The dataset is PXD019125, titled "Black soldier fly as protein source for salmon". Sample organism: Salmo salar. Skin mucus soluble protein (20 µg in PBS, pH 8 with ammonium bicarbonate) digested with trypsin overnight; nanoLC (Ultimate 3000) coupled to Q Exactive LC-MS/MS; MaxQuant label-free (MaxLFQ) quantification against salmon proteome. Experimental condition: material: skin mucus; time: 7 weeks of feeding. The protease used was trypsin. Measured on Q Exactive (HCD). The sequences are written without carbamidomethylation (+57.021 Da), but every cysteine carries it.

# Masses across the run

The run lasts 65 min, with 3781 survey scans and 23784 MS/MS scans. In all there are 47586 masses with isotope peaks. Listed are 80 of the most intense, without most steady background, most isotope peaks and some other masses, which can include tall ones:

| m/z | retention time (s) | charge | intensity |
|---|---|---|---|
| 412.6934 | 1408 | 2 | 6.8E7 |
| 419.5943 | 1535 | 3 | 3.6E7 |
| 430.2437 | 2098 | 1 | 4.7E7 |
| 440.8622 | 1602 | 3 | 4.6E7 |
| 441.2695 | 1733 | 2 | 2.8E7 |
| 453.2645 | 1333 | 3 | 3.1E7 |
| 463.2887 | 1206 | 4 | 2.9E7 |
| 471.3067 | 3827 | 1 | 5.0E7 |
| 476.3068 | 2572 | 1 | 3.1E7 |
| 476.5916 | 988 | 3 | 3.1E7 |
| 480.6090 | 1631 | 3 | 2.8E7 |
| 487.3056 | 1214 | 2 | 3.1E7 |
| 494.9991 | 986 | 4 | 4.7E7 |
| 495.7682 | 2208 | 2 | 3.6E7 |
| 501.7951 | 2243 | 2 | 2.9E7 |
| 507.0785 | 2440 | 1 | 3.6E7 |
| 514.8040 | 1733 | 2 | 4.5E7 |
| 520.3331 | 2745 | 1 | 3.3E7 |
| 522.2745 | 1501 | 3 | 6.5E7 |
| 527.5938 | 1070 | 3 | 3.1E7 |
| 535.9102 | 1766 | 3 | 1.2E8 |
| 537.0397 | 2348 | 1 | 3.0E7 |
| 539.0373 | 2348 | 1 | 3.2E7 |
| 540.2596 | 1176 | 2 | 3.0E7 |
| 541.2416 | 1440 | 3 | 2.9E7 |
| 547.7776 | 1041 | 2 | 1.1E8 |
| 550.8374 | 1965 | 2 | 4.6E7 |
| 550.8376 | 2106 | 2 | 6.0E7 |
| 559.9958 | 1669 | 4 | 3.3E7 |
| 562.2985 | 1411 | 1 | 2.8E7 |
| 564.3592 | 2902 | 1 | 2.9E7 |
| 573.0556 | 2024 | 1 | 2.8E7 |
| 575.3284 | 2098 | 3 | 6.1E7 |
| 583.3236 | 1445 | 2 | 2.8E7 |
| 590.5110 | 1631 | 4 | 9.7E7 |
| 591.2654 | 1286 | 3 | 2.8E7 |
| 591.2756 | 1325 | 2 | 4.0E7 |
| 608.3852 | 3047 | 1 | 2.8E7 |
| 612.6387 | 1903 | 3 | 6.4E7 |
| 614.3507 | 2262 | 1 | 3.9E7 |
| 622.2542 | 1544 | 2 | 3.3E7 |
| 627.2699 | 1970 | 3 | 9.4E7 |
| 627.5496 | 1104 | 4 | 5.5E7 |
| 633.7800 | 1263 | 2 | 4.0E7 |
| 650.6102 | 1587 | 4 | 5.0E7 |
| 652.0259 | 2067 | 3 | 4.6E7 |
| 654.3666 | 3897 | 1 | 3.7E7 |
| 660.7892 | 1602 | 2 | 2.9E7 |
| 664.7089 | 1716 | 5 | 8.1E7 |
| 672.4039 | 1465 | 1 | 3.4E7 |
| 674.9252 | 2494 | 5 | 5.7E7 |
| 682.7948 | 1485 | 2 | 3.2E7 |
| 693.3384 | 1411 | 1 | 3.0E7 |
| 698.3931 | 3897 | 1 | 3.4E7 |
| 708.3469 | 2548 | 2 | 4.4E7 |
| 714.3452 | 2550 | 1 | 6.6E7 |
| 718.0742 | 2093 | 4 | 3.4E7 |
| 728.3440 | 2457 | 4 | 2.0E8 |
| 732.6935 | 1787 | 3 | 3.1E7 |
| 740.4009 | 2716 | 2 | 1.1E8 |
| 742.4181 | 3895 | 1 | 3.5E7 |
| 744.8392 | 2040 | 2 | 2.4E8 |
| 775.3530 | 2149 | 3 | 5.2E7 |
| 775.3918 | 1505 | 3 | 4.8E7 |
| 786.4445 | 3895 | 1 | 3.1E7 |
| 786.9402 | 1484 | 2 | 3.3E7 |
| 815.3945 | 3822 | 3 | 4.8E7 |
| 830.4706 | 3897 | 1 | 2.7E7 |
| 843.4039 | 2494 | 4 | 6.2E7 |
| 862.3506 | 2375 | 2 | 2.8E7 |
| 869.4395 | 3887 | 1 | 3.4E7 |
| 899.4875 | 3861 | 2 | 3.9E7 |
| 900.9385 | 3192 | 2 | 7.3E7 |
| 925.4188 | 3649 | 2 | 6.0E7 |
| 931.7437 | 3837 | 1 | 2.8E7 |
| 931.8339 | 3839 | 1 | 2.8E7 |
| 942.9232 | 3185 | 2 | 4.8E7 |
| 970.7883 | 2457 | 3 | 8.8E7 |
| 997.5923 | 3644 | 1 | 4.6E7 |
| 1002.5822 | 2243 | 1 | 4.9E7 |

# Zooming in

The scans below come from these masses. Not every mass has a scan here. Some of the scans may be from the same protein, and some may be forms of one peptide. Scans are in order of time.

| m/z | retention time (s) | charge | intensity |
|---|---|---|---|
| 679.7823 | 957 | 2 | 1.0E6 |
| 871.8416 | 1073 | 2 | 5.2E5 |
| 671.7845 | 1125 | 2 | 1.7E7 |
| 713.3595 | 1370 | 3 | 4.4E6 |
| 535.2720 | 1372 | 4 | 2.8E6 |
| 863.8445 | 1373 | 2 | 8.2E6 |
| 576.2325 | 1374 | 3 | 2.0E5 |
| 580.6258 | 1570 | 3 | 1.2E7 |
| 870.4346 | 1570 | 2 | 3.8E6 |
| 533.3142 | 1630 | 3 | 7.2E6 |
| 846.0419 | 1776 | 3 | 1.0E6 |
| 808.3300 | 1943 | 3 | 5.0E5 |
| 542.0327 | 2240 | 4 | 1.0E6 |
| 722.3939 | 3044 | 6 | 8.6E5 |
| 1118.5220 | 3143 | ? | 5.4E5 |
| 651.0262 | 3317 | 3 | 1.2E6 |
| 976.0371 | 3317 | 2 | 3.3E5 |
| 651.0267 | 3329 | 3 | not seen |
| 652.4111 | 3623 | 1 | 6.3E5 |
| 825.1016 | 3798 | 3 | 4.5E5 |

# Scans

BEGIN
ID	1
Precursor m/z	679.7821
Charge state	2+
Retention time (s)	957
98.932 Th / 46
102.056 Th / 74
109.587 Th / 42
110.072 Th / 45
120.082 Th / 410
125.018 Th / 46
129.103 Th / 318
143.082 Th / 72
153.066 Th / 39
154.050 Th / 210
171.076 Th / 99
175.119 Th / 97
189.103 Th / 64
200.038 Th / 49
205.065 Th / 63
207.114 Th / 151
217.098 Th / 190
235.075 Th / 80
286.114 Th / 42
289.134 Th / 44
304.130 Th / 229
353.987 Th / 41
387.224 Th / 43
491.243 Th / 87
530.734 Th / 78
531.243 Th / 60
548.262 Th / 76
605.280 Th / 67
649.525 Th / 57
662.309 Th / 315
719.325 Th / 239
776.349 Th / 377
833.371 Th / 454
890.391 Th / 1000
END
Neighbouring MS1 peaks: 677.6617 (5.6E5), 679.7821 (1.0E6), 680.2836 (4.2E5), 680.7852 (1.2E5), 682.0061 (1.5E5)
What each peak is: 175.119: y1, 491.243: y5, 548.262: y6, 605.280: y7, 662.309: y8, 719.325: y9, 776.349: y10, 833.371: y11, 890.391: y12, 289.134: y2-17, 217.098: b2-18, 304.130: b3-18, 207.114: a2, 205.065: M[+15.9949]G internal, 235.075: SM[+15.9949] internal, 120.082: Imm-F
Call: FSSM[+15.9949]GGGGGGGGGAMR (near certain, 99%)

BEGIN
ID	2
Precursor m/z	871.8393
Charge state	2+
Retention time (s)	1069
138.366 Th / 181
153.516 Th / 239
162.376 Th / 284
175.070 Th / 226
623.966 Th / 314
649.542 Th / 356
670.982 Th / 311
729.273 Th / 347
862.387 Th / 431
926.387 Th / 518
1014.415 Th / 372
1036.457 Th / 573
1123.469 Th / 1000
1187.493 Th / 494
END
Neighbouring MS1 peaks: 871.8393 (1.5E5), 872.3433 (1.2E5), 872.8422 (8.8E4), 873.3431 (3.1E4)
What each peak is: 926.387: y10, 1187.493: y13, 175.070: b2, 862.387: y10-64
Call: SSMSYSSSGGGGGTMSM[+15.9949]R (long shot, 30%); else SSMSYSSSGGGGGTM[+15.9949]SMR (long shot, 30%)

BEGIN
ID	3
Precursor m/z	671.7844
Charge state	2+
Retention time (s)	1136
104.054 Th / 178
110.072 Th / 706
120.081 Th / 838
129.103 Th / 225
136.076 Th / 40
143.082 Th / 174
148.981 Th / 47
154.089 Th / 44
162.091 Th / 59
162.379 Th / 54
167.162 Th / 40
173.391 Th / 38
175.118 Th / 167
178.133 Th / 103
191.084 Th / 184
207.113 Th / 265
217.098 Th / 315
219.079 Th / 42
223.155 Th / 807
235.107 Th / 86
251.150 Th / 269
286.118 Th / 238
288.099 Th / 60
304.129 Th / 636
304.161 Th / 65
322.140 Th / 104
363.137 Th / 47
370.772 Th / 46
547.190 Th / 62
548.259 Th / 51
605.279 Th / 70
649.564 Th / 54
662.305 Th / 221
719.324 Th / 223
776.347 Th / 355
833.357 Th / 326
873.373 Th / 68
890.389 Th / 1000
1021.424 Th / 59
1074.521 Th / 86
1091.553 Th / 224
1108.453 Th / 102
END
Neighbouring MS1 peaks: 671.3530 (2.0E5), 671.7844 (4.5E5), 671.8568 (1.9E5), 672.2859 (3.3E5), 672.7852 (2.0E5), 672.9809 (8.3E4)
Relative to scan 1, this peptide measures about 16.00 Da lighter. Shared peaks include that scan's y1, y6, y7, y8, y9, y10, y11 and y12.
What each peak is: 175.118: y1, 548.259: y6, 605.279: y7, 662.305: y8, 719.324: y9, 776.347: y10, 833.357: y11, 890.389: y12, 1021.424: y13, 1108.453: y14, 235.107: b2, 322.140: b3, 873.373: y12-17, 217.098: b2-18, 304.129: b3-18, 207.113: a2, 191.084: SM-28 internal, 219.079: SM internal, 104.054: Imm-M, 120.081: Imm-F
Call: FSSMGGGGGGGGGAMR (near certain, 99%)

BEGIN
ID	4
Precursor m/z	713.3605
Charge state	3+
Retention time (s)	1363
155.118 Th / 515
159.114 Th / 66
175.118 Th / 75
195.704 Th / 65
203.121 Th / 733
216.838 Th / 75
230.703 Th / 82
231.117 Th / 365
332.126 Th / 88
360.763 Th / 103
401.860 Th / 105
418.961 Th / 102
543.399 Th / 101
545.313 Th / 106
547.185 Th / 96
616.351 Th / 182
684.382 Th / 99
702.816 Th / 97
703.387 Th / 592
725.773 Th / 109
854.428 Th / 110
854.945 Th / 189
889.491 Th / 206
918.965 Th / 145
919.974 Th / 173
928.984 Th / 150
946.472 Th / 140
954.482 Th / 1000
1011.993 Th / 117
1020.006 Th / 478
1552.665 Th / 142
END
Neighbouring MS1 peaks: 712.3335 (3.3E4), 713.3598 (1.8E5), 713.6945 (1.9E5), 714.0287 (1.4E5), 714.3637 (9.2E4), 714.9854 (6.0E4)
What each peak is: 175.118: y1, 545.313: y4, 616.351: y5, 703.387: y6, 889.491: y8, 854.428: y14(2+), 918.965: y15(2+), 954.482: y16(2+), 1020.006: y17(2+), 231.117: b2, 203.121: a2, 332.126: MAE internal
Call: VMAEIREQYESVSAKNQR (near certain, 99%)

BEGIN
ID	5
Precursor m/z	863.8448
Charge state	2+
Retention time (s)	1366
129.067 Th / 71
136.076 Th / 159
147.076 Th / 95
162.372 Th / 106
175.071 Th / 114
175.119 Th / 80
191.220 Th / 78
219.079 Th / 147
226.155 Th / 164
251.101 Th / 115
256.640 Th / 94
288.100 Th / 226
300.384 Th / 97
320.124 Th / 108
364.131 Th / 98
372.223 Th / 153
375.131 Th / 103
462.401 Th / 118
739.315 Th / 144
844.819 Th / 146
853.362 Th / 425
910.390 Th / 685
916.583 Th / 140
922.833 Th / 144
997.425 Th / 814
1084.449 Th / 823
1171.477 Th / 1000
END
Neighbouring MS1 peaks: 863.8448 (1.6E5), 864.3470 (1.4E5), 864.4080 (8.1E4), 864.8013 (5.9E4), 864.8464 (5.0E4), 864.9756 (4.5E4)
What each peak is: 175.119: y1, 739.315: y7, 853.362: y9, 910.390: y10, 997.425: y11, 1084.449: y12, 1171.477: y13, 175.071: b2, 288.100: b3-18, 375.131: b4-18, 147.076: a2, 219.079: SM internal, 251.101: SY internal, 320.124: TMS internal, 136.076: Imm-Y
Call: SSMSYSSSGGGGGTMSMR (very likely, 90%)

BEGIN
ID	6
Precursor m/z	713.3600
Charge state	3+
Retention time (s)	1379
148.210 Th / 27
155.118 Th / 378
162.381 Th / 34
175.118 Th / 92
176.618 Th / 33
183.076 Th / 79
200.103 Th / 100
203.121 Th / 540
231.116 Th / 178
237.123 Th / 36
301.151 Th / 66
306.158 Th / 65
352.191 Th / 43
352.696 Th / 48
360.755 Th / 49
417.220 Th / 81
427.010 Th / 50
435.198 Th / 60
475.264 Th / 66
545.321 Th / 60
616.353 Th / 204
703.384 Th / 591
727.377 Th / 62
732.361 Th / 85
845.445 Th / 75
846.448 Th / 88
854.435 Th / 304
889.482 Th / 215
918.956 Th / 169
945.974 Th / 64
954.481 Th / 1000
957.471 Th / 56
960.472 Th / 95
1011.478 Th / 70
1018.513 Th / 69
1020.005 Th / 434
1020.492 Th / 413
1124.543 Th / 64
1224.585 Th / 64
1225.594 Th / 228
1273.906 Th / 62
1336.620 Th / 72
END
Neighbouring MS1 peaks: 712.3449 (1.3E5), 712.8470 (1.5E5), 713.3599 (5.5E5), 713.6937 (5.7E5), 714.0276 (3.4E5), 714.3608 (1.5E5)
Same precursor as scan 4 and at about the same time. Recurring here: that scan's y4, y5, y6, y8, y14(2+), y15(2+), y16(2+) and y17(2+).
What each peak is: 175.118: y1, 417.220: y3, 545.321: y4, 616.353: y5, 703.384: y6, 352.191: y6(2+), 889.482: y8, 1018.513: y9, 854.435: y14(2+), 918.956: y15(2+), 954.481: y16(2+), 1020.005: y17(2+), 231.116: b2, 957.471: b8, 1336.620: b11, 845.445: y14-18(2+), 945.974: y16-17(2+), 1011.478: y17-17(2+), 203.121: a2
Call: VMAEIREQYESVSAKNQR (near certain, 99%)

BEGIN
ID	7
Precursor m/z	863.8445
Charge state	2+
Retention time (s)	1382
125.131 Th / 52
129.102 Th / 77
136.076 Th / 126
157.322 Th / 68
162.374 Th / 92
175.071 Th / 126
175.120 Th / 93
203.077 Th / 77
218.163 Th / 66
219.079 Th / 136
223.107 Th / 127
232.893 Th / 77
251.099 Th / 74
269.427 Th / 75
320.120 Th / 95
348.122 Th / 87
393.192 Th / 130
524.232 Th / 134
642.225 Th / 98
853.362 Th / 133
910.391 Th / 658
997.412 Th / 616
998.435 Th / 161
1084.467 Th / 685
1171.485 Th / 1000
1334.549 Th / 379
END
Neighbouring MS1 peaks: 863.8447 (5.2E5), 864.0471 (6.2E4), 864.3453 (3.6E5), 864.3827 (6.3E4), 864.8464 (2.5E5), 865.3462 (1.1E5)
Same precursor as scan 5 and at about the same time. The peaks in common include that scan's b2, y1, y9, y10, y11, y12 and y13.
What each peak is: 175.120: y1, 393.192: y3, 524.232: y4, 853.362: y9, 910.391: y10, 997.412: y11, 1084.467: y12, 1171.485: y13, 1334.549: y14, 175.071: b2, 219.079: SM internal, 136.076: Imm-Y
Call: SSMSYSSSGGGGGTMSMR (near certain, 99%)

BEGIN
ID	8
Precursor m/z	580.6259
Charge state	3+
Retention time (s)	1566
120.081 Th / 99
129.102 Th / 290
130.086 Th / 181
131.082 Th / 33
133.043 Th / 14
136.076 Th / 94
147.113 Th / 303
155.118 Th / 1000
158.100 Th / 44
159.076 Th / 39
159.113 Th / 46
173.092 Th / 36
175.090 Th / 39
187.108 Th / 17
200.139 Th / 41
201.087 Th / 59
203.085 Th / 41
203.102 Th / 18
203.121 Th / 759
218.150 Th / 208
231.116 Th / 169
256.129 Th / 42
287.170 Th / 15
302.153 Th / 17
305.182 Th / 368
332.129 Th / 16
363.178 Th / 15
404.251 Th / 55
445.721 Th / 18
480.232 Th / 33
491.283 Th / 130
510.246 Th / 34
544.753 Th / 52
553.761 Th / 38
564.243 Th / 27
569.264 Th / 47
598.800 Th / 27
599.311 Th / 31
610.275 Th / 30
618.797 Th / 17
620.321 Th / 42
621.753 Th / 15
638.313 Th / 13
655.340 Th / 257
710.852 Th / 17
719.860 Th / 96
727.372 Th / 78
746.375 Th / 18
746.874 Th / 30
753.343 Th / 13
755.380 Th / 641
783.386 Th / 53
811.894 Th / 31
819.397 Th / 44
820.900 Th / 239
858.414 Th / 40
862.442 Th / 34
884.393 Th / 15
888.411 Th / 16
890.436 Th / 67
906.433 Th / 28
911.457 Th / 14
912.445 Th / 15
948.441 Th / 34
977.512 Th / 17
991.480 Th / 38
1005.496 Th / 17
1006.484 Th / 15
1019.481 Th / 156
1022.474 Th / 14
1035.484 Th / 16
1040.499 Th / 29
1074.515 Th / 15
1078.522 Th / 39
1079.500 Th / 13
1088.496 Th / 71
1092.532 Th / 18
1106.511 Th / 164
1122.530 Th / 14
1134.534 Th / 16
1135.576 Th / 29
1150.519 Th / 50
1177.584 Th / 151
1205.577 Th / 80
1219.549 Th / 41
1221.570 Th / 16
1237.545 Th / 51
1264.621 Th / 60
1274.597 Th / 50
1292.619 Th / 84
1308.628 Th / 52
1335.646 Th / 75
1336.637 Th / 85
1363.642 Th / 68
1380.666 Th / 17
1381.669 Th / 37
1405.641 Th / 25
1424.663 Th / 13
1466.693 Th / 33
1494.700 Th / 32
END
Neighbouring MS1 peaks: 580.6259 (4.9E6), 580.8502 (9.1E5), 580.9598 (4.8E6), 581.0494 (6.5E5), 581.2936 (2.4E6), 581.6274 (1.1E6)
Relative to scan 6, this peptide measures about 398.20 Da lighter. Shared peaks include scan 6's b2. Shifted by that mass, divided by the ion's charge: scan 6's y5 to 218.150 (y2 here), y6 to 305.182 (y3 here), y8 to 491.283 (y5 here), y9 to 620.321 (y6 here), y14(2+) to 655.340 (y11(2+) here).
What each peak is: 147.113: y1, 218.150: y2, 305.182: y3, 404.251: y4, 491.283: y5, 620.321: y6, 783.386: y7, 1040.499: y9, 598.800: y10(2+), 655.340: y11(2+), 719.860: y12(2+), 755.380: y13(2+), 820.900: y14(2+), 231.116: b2, 302.153: b3, 129.102: y1-18, 130.086: y1-17, 200.139: y2-18, 287.170: y3-18, 1022.474: y9-18, 710.852: y12-18(2+), 746.375: y13-18(2+), 746.874: y13-17(2+), 811.894: y14-18(2+), 753.343: b13-17(2+), 203.121: a2, 131.082: SA-28 internal, 159.076: SA internal, 159.113: SV-28 internal, 173.092: AE-28 internal, 175.090: MA-28 internal, 187.108: SV internal, 201.087: AE internal, 203.085: MA internal, 332.129: MAE internal, 136.076: Imm-Y
Call: VMAEIREQYESVSAK (near certain, 99%)

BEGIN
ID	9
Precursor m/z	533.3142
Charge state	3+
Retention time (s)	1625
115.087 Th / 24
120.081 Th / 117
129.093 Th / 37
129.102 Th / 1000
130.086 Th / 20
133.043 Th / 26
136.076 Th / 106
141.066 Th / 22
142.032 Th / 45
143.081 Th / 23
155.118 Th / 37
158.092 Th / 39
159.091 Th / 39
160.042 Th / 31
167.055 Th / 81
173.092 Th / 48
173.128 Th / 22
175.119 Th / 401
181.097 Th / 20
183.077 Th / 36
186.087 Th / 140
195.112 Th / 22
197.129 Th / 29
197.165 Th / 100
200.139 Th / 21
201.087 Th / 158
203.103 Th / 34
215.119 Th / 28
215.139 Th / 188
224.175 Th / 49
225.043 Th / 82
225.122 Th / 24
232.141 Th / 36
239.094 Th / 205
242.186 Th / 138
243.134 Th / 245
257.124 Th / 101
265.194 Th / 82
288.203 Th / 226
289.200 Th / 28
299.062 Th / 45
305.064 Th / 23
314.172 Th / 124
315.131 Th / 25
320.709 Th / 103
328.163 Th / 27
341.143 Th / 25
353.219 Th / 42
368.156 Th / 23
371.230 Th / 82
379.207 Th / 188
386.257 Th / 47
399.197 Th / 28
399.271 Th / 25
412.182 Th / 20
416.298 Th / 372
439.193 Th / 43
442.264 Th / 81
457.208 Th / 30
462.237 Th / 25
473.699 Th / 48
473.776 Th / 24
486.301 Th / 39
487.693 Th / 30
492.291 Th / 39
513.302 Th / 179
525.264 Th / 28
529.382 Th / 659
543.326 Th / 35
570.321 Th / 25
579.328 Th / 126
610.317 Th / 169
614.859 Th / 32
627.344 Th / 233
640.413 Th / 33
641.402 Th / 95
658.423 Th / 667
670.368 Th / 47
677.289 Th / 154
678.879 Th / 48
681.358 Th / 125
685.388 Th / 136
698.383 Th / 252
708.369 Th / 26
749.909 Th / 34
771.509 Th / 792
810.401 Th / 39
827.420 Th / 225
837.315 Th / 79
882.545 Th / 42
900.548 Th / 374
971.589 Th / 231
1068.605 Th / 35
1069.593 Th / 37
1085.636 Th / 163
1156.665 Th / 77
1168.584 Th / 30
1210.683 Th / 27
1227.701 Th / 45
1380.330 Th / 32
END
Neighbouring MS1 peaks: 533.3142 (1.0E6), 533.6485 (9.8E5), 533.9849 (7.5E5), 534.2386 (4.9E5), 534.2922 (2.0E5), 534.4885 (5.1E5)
What each peak is: 175.119: y1, 288.203: y2, 416.298: y3, 529.382: y4, 265.194: y4(2+), 658.423: y5, 771.509: y6, 386.257: y6(2+), 900.548: y7, 971.589: y8, 486.301: y8(2+), 1085.636: y9, 543.326: y9(2+), 1156.665: y10, 1227.701: y11, 678.879: y12(2+), 242.186: b2, 371.230: b3, 442.264: b4, 513.302: b5, 627.344: b6, 314.172: b6(2+), 698.383: b7, 827.420: b8, 158.092: y1-17, 399.271: y3-17, 200.139: y3-17(2+), 640.413: y5-18, 641.402: y5-17, 320.709: y5-18(2+), 882.545: y7-18, 1068.605: y9-17, 570.321: y10-17(2+), 1210.683: y11-17, 670.368: y12-17(2+), 224.175: b2-18, 353.219: b3-18, 610.317: b6-17, 681.358: b7-17, 810.401: b8-17, 462.237: b9-17(2+), 115.087: AA-28 internal, 143.081: AA internal, 173.092: EA-28 internal, 183.077: EA-18 internal, 186.087: AN internal, 201.087: EA internal, 215.139: LE-28 internal, 225.122: LE-18 internal, 243.134: LE internal, 257.124: AAN internal, 315.131: NAE internal, 328.163: AANA internal
Call: KLEAANAELELKIR (near certain, 99%)

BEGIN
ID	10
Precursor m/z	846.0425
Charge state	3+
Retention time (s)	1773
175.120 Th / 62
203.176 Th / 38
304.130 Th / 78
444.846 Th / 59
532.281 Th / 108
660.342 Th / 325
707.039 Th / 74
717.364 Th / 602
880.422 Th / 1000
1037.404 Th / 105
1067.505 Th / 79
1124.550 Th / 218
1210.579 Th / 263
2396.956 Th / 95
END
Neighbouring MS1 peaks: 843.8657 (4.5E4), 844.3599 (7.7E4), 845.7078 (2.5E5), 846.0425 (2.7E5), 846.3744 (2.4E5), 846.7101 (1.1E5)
What each peak is: 175.120: y1, 532.281: y6, 660.342: y8, 717.364: y9, 880.422: y10, 1210.579: y14, 1037.404: b14, 304.130: b3-18
Call: FSSMGGGGGGGGGAMRSGSVYGGAGGSGVR picked at isotope +2 (toss-up, 60%)

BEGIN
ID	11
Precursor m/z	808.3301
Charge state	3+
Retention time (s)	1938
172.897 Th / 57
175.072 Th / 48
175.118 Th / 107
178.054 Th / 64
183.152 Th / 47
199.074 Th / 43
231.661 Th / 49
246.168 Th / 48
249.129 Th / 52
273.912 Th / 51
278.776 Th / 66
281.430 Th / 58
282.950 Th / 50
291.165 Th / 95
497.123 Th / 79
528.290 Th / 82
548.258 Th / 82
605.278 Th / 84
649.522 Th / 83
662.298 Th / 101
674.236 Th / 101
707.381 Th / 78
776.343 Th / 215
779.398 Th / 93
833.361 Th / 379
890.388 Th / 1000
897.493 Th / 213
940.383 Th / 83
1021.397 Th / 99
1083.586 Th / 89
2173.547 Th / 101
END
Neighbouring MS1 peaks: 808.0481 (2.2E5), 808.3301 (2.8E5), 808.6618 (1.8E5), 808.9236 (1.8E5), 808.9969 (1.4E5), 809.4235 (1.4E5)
What each peak is: 175.118: y1, 548.258: y6, 605.278: y7, 662.298: y8, 776.343: y10, 833.361: y11, 890.388: y12, 674.236: b9-18
Call: SGGGGGMGMGSSRFSSMGGGGGGGGGAMR picked at isotope +2 (very likely, 90%)

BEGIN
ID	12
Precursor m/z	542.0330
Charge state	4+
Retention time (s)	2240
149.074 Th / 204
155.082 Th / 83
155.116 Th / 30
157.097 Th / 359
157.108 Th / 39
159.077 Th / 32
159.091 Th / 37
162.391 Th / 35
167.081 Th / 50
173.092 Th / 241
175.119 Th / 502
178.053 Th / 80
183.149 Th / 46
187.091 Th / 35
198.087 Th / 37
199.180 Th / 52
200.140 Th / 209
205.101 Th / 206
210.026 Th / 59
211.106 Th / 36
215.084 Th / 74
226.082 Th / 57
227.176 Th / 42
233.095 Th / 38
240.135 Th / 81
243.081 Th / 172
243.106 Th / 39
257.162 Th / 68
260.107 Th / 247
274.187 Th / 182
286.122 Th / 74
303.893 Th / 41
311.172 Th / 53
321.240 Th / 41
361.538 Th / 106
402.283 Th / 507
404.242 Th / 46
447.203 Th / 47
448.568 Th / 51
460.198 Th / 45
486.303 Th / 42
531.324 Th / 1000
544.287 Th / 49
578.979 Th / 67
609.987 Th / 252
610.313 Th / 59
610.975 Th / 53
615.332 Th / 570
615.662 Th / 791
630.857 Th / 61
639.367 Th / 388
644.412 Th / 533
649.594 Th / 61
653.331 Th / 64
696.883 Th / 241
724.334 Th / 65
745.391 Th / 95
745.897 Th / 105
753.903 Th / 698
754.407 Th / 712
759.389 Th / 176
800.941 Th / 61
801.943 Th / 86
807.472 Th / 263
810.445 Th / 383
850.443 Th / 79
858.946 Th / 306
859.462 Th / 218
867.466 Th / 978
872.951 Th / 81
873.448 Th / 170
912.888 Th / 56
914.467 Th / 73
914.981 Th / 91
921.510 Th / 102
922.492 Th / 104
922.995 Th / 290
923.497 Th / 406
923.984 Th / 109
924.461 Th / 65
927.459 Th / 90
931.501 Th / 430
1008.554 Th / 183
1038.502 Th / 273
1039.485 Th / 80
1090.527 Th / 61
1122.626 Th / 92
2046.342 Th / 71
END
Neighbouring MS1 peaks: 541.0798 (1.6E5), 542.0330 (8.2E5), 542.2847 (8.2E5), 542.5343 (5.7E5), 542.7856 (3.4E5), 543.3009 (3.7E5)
What each peak is: 175.119: y1, 274.187: y2, 402.283: y3, 531.324: y4, 644.412: y5, 807.472: y6, 404.242: y6(2+), 921.510: y7, 1008.554: y8, 639.367: y10(2+), 696.883: y11(2+), 753.903: y12(2+), 810.445: y13(2+), 867.466: y14(2+), 931.501: y15(2+), 173.092: b2, 157.108: y1-18, 257.162: y2-17, 630.857: y10-17(2+), 745.391: y12-17(2+), 801.943: y13-17(2+), 858.946: y14-17(2+), 922.492: y15-18(2+), 922.995: y15-17(2+), 155.082: b2-18, 286.122: b3-18, 205.101: TM-28 internal, 215.084: TM-18 internal, 233.095: TM internal, 243.106: QN internal, 260.107: MQ internal, 745.897: y12-17(2+) isotope, 754.407: y12(2+) isotope, 923.497: y15-17(2+) isotope
Call: ATMQNLNDRLSNYLEKVR (near certain, 99%)

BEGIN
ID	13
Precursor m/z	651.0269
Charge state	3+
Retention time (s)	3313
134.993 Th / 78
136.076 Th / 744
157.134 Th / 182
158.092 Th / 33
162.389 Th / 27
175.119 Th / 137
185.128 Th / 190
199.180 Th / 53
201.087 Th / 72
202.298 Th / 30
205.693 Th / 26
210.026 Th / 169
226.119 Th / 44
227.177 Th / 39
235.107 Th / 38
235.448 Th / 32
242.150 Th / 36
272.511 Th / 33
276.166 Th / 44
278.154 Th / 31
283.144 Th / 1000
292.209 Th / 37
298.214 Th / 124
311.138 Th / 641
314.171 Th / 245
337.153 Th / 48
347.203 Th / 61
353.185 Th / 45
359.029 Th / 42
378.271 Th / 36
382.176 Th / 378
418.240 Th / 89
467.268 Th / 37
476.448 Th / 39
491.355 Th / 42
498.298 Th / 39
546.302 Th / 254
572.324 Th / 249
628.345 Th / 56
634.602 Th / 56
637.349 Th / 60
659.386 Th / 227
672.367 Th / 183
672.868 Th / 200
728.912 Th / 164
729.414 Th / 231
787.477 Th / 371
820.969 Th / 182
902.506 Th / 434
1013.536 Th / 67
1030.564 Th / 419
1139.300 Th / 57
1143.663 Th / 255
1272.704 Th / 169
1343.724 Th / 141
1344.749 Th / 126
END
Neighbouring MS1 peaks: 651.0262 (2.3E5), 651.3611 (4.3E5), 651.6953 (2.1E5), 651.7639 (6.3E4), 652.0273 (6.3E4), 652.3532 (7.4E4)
What each peak is: 175.119: y1, 276.166: y2, 347.203: y3, 418.240: y4, 546.302: y5, 659.386: y6, 787.477: y7, 902.506: y8, 1030.564: y9, 572.324: y10(2+), 1343.724: y12, 672.367: y12(2+), 728.912: y13(2+), 820.969: y15(2+), 311.138: b2, 382.176: b3, 158.092: y1-17, 1013.536: y9-17, 283.144: a2, 157.134: AI-28 internal, 185.128: AI internal, 199.180: II-28 internal, 201.087: AE internal, 227.177: II internal, 235.107: YA internal, 242.150: LQ internal, 298.214: AII internal, 314.171: IAE internal, 136.076: Imm-Y, 672.868: y12(2+) isotope, 729.414: y13(2+) isotope
Call: FYAIIAELQDKIQAATR (near certain, 99%)

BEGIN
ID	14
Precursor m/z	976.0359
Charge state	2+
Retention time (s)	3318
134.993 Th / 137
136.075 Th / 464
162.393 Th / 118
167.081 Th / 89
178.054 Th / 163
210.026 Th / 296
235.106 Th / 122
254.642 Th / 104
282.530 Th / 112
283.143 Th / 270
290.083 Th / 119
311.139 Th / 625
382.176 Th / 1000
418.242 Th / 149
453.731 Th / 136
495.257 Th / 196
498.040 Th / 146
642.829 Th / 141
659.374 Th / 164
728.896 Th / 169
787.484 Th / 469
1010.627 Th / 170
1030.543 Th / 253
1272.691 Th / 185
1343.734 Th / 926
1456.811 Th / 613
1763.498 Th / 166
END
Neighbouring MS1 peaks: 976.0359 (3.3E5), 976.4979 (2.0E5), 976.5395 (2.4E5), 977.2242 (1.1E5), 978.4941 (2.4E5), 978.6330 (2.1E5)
Same neutral mass as scan 13, in a different charge state and at about the same time. The peaks in common include that scan's b2, b3, y4, y6, y7, y12 and y13(2+).
What each peak is: 418.242: y4, 659.374: y6, 787.484: y7, 1272.691: y11, 1343.734: y12, 1456.811: y13, 728.896: y13(2+), 311.139: b2, 382.176: b3, 495.257: b4, 283.143: a2, 235.106: YA internal, 136.075: Imm-Y
Call: FYAIIAELQDKIQAATR (near certain, 99%)

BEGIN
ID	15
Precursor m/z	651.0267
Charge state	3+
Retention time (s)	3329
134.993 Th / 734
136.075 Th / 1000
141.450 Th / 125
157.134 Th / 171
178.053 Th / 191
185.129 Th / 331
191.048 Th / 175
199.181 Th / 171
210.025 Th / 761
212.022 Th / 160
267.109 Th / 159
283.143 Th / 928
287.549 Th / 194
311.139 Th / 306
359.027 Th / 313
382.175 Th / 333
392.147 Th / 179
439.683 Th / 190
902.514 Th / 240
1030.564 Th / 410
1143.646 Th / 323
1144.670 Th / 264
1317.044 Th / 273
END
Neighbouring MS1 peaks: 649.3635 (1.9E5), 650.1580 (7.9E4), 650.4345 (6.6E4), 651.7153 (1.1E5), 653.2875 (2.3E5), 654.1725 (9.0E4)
The same precursor as scan 13 and at about the same time. The peaks in common include that scan's b2, b3 and y9.
What each peak is: 1030.564: y9, 1143.646: y10, 311.139: b2, 382.175: b3, 283.143: a2, 157.134: AI-28 internal, 185.129: AI internal, 136.075: Imm-Y
Call: FYAIIAELQDKIQAATR (very likely, 90%)

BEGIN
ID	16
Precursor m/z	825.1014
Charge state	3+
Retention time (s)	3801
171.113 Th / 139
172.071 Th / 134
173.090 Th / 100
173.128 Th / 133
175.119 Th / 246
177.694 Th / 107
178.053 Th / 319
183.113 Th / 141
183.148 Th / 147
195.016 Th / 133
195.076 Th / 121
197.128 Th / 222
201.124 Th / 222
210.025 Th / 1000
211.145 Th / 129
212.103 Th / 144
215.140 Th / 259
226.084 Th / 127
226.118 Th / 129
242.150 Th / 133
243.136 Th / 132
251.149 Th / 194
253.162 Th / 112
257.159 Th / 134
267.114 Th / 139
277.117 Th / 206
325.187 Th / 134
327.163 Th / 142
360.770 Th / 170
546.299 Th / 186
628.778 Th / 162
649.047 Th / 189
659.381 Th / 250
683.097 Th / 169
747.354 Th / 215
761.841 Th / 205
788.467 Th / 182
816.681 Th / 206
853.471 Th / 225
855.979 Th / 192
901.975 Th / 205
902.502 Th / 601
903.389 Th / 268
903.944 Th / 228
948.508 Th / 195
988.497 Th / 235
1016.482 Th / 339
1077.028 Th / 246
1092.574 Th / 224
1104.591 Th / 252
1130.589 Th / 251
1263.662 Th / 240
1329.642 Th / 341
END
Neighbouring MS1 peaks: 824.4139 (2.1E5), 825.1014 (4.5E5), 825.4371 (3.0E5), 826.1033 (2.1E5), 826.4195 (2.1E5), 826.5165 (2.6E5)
What each peak is: 175.119: y1, 546.299: y5, 659.381: y6, 902.502: y8, 903.389: b7, 1016.482: b8, 1329.642: b11
Call: DYSRFYAIIAELQDKIQAATR picked at isotope +1 (very likely, 90%)

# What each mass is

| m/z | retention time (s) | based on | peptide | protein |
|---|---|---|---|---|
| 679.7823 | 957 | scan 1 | FSSM[+15.9949]GGGGGGGGGAMR | Keratin, type I cytoskeletal 13 isoform X2 (A0A1S3PW20) (or a close relative) |
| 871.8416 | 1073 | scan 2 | SSMSYSSSGGGGGTMSM[+15.9949]R (only a guess) | Keratin, type I cytoskeletal 13 isoform X2 (A0A1S3PW20) (or a close relative), if the peptide is right |
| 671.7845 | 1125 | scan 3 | FSSMGGGGGGGGGAMR | Keratin, type I cytoskeletal 13 isoform X2 (A0A1S3PW20) (or a close relative) |
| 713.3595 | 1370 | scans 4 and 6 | VMAEIREQYESVSAKNQR | Keratin, type I cytoskeletal 13 isoform X2 (A0A1S3PW20) (or a close relative) |
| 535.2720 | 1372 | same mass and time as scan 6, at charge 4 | VMAEIREQYESVSAKNQR | Keratin, type I cytoskeletal 13 isoform X2 (A0A1S3PW20) (or a close relative) |
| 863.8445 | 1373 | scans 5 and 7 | SSMSYSSSGGGGGTMSMR | Keratin, type I cytoskeletal 13 isoform X2 (A0A1S3PW20) (or a close relative) |
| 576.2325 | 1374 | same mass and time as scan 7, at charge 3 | SSMSYSSSGGGGGTMSMR | Keratin, type I cytoskeletal 13 isoform X2 (A0A1S3PW20) (or a close relative) |
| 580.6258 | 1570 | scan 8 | VMAEIREQYESVSAK | Keratin, type I cytoskeletal 13 isoform X2 (A0A1S3PW20) (or a close relative) |
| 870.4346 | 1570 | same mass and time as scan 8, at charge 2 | VMAEIREQYESVSAK | Keratin, type I cytoskeletal 13 isoform X2 (A0A1S3PW20) (or a close relative) |
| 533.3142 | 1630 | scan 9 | KLEAANAELELKIR | Keratin, type I cytoskeletal 13 isoform X2 (A0A1S3PW20) (or a close relative) |
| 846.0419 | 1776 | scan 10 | FSSMGGGGGGGGGAMRSGSVYGGAGGSGVR picked at isotope +2 (uncertain) | Keratin, type I cytoskeletal 13 isoform X2 (A0A1S3PW20) (or a close relative), if the peptide is right |
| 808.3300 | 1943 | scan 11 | SGGGGGMGMGSSRFSSMGGGGGGGGGAMR picked at isotope +2 | Keratin, type I cytoskeletal 13 isoform X2 (A0A1S3PW20) (or a close relative) |
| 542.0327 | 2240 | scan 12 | ATMQNLNDRLSNYLEKVR | Keratin, type I cytoskeletal 13 isoform X2 (A0A1S3PW20) (or a close relative) |
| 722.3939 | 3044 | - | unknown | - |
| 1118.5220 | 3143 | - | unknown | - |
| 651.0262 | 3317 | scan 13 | FYAIIAELQDKIQAATR | Keratin, type I cytoskeletal 13 isoform X2 (A0A1S3PW20) (or a close relative) |
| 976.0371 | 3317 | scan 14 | FYAIIAELQDKIQAATR | Keratin, type I cytoskeletal 13 isoform X2 (A0A1S3PW20) (or a close relative) |
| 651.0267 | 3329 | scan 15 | FYAIIAELQDKIQAATR | Keratin, type I cytoskeletal 13 isoform X2 (A0A1S3PW20) (or a close relative) |
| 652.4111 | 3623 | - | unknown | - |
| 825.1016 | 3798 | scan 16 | DYSRFYAIIAELQDKIQAATR picked at isotope +1 | Keratin, type I cytoskeletal 13 isoform X2 (A0A1S3PW20) (or a close relative) |

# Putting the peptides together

- Scans 1, 3, 4, 5, 6, 7, 8, 9, 11, 12, 13, 14, 15 and 16: 9 peptides of Keratin, type I cytoskeletal 13 isoform X2 (LOC106587764, A0A1S3PW20). These scans cover residues 6-52, 107-138, 151-171 and 273-290 of its 485 residues. Scans 2 and 10 may belong here too.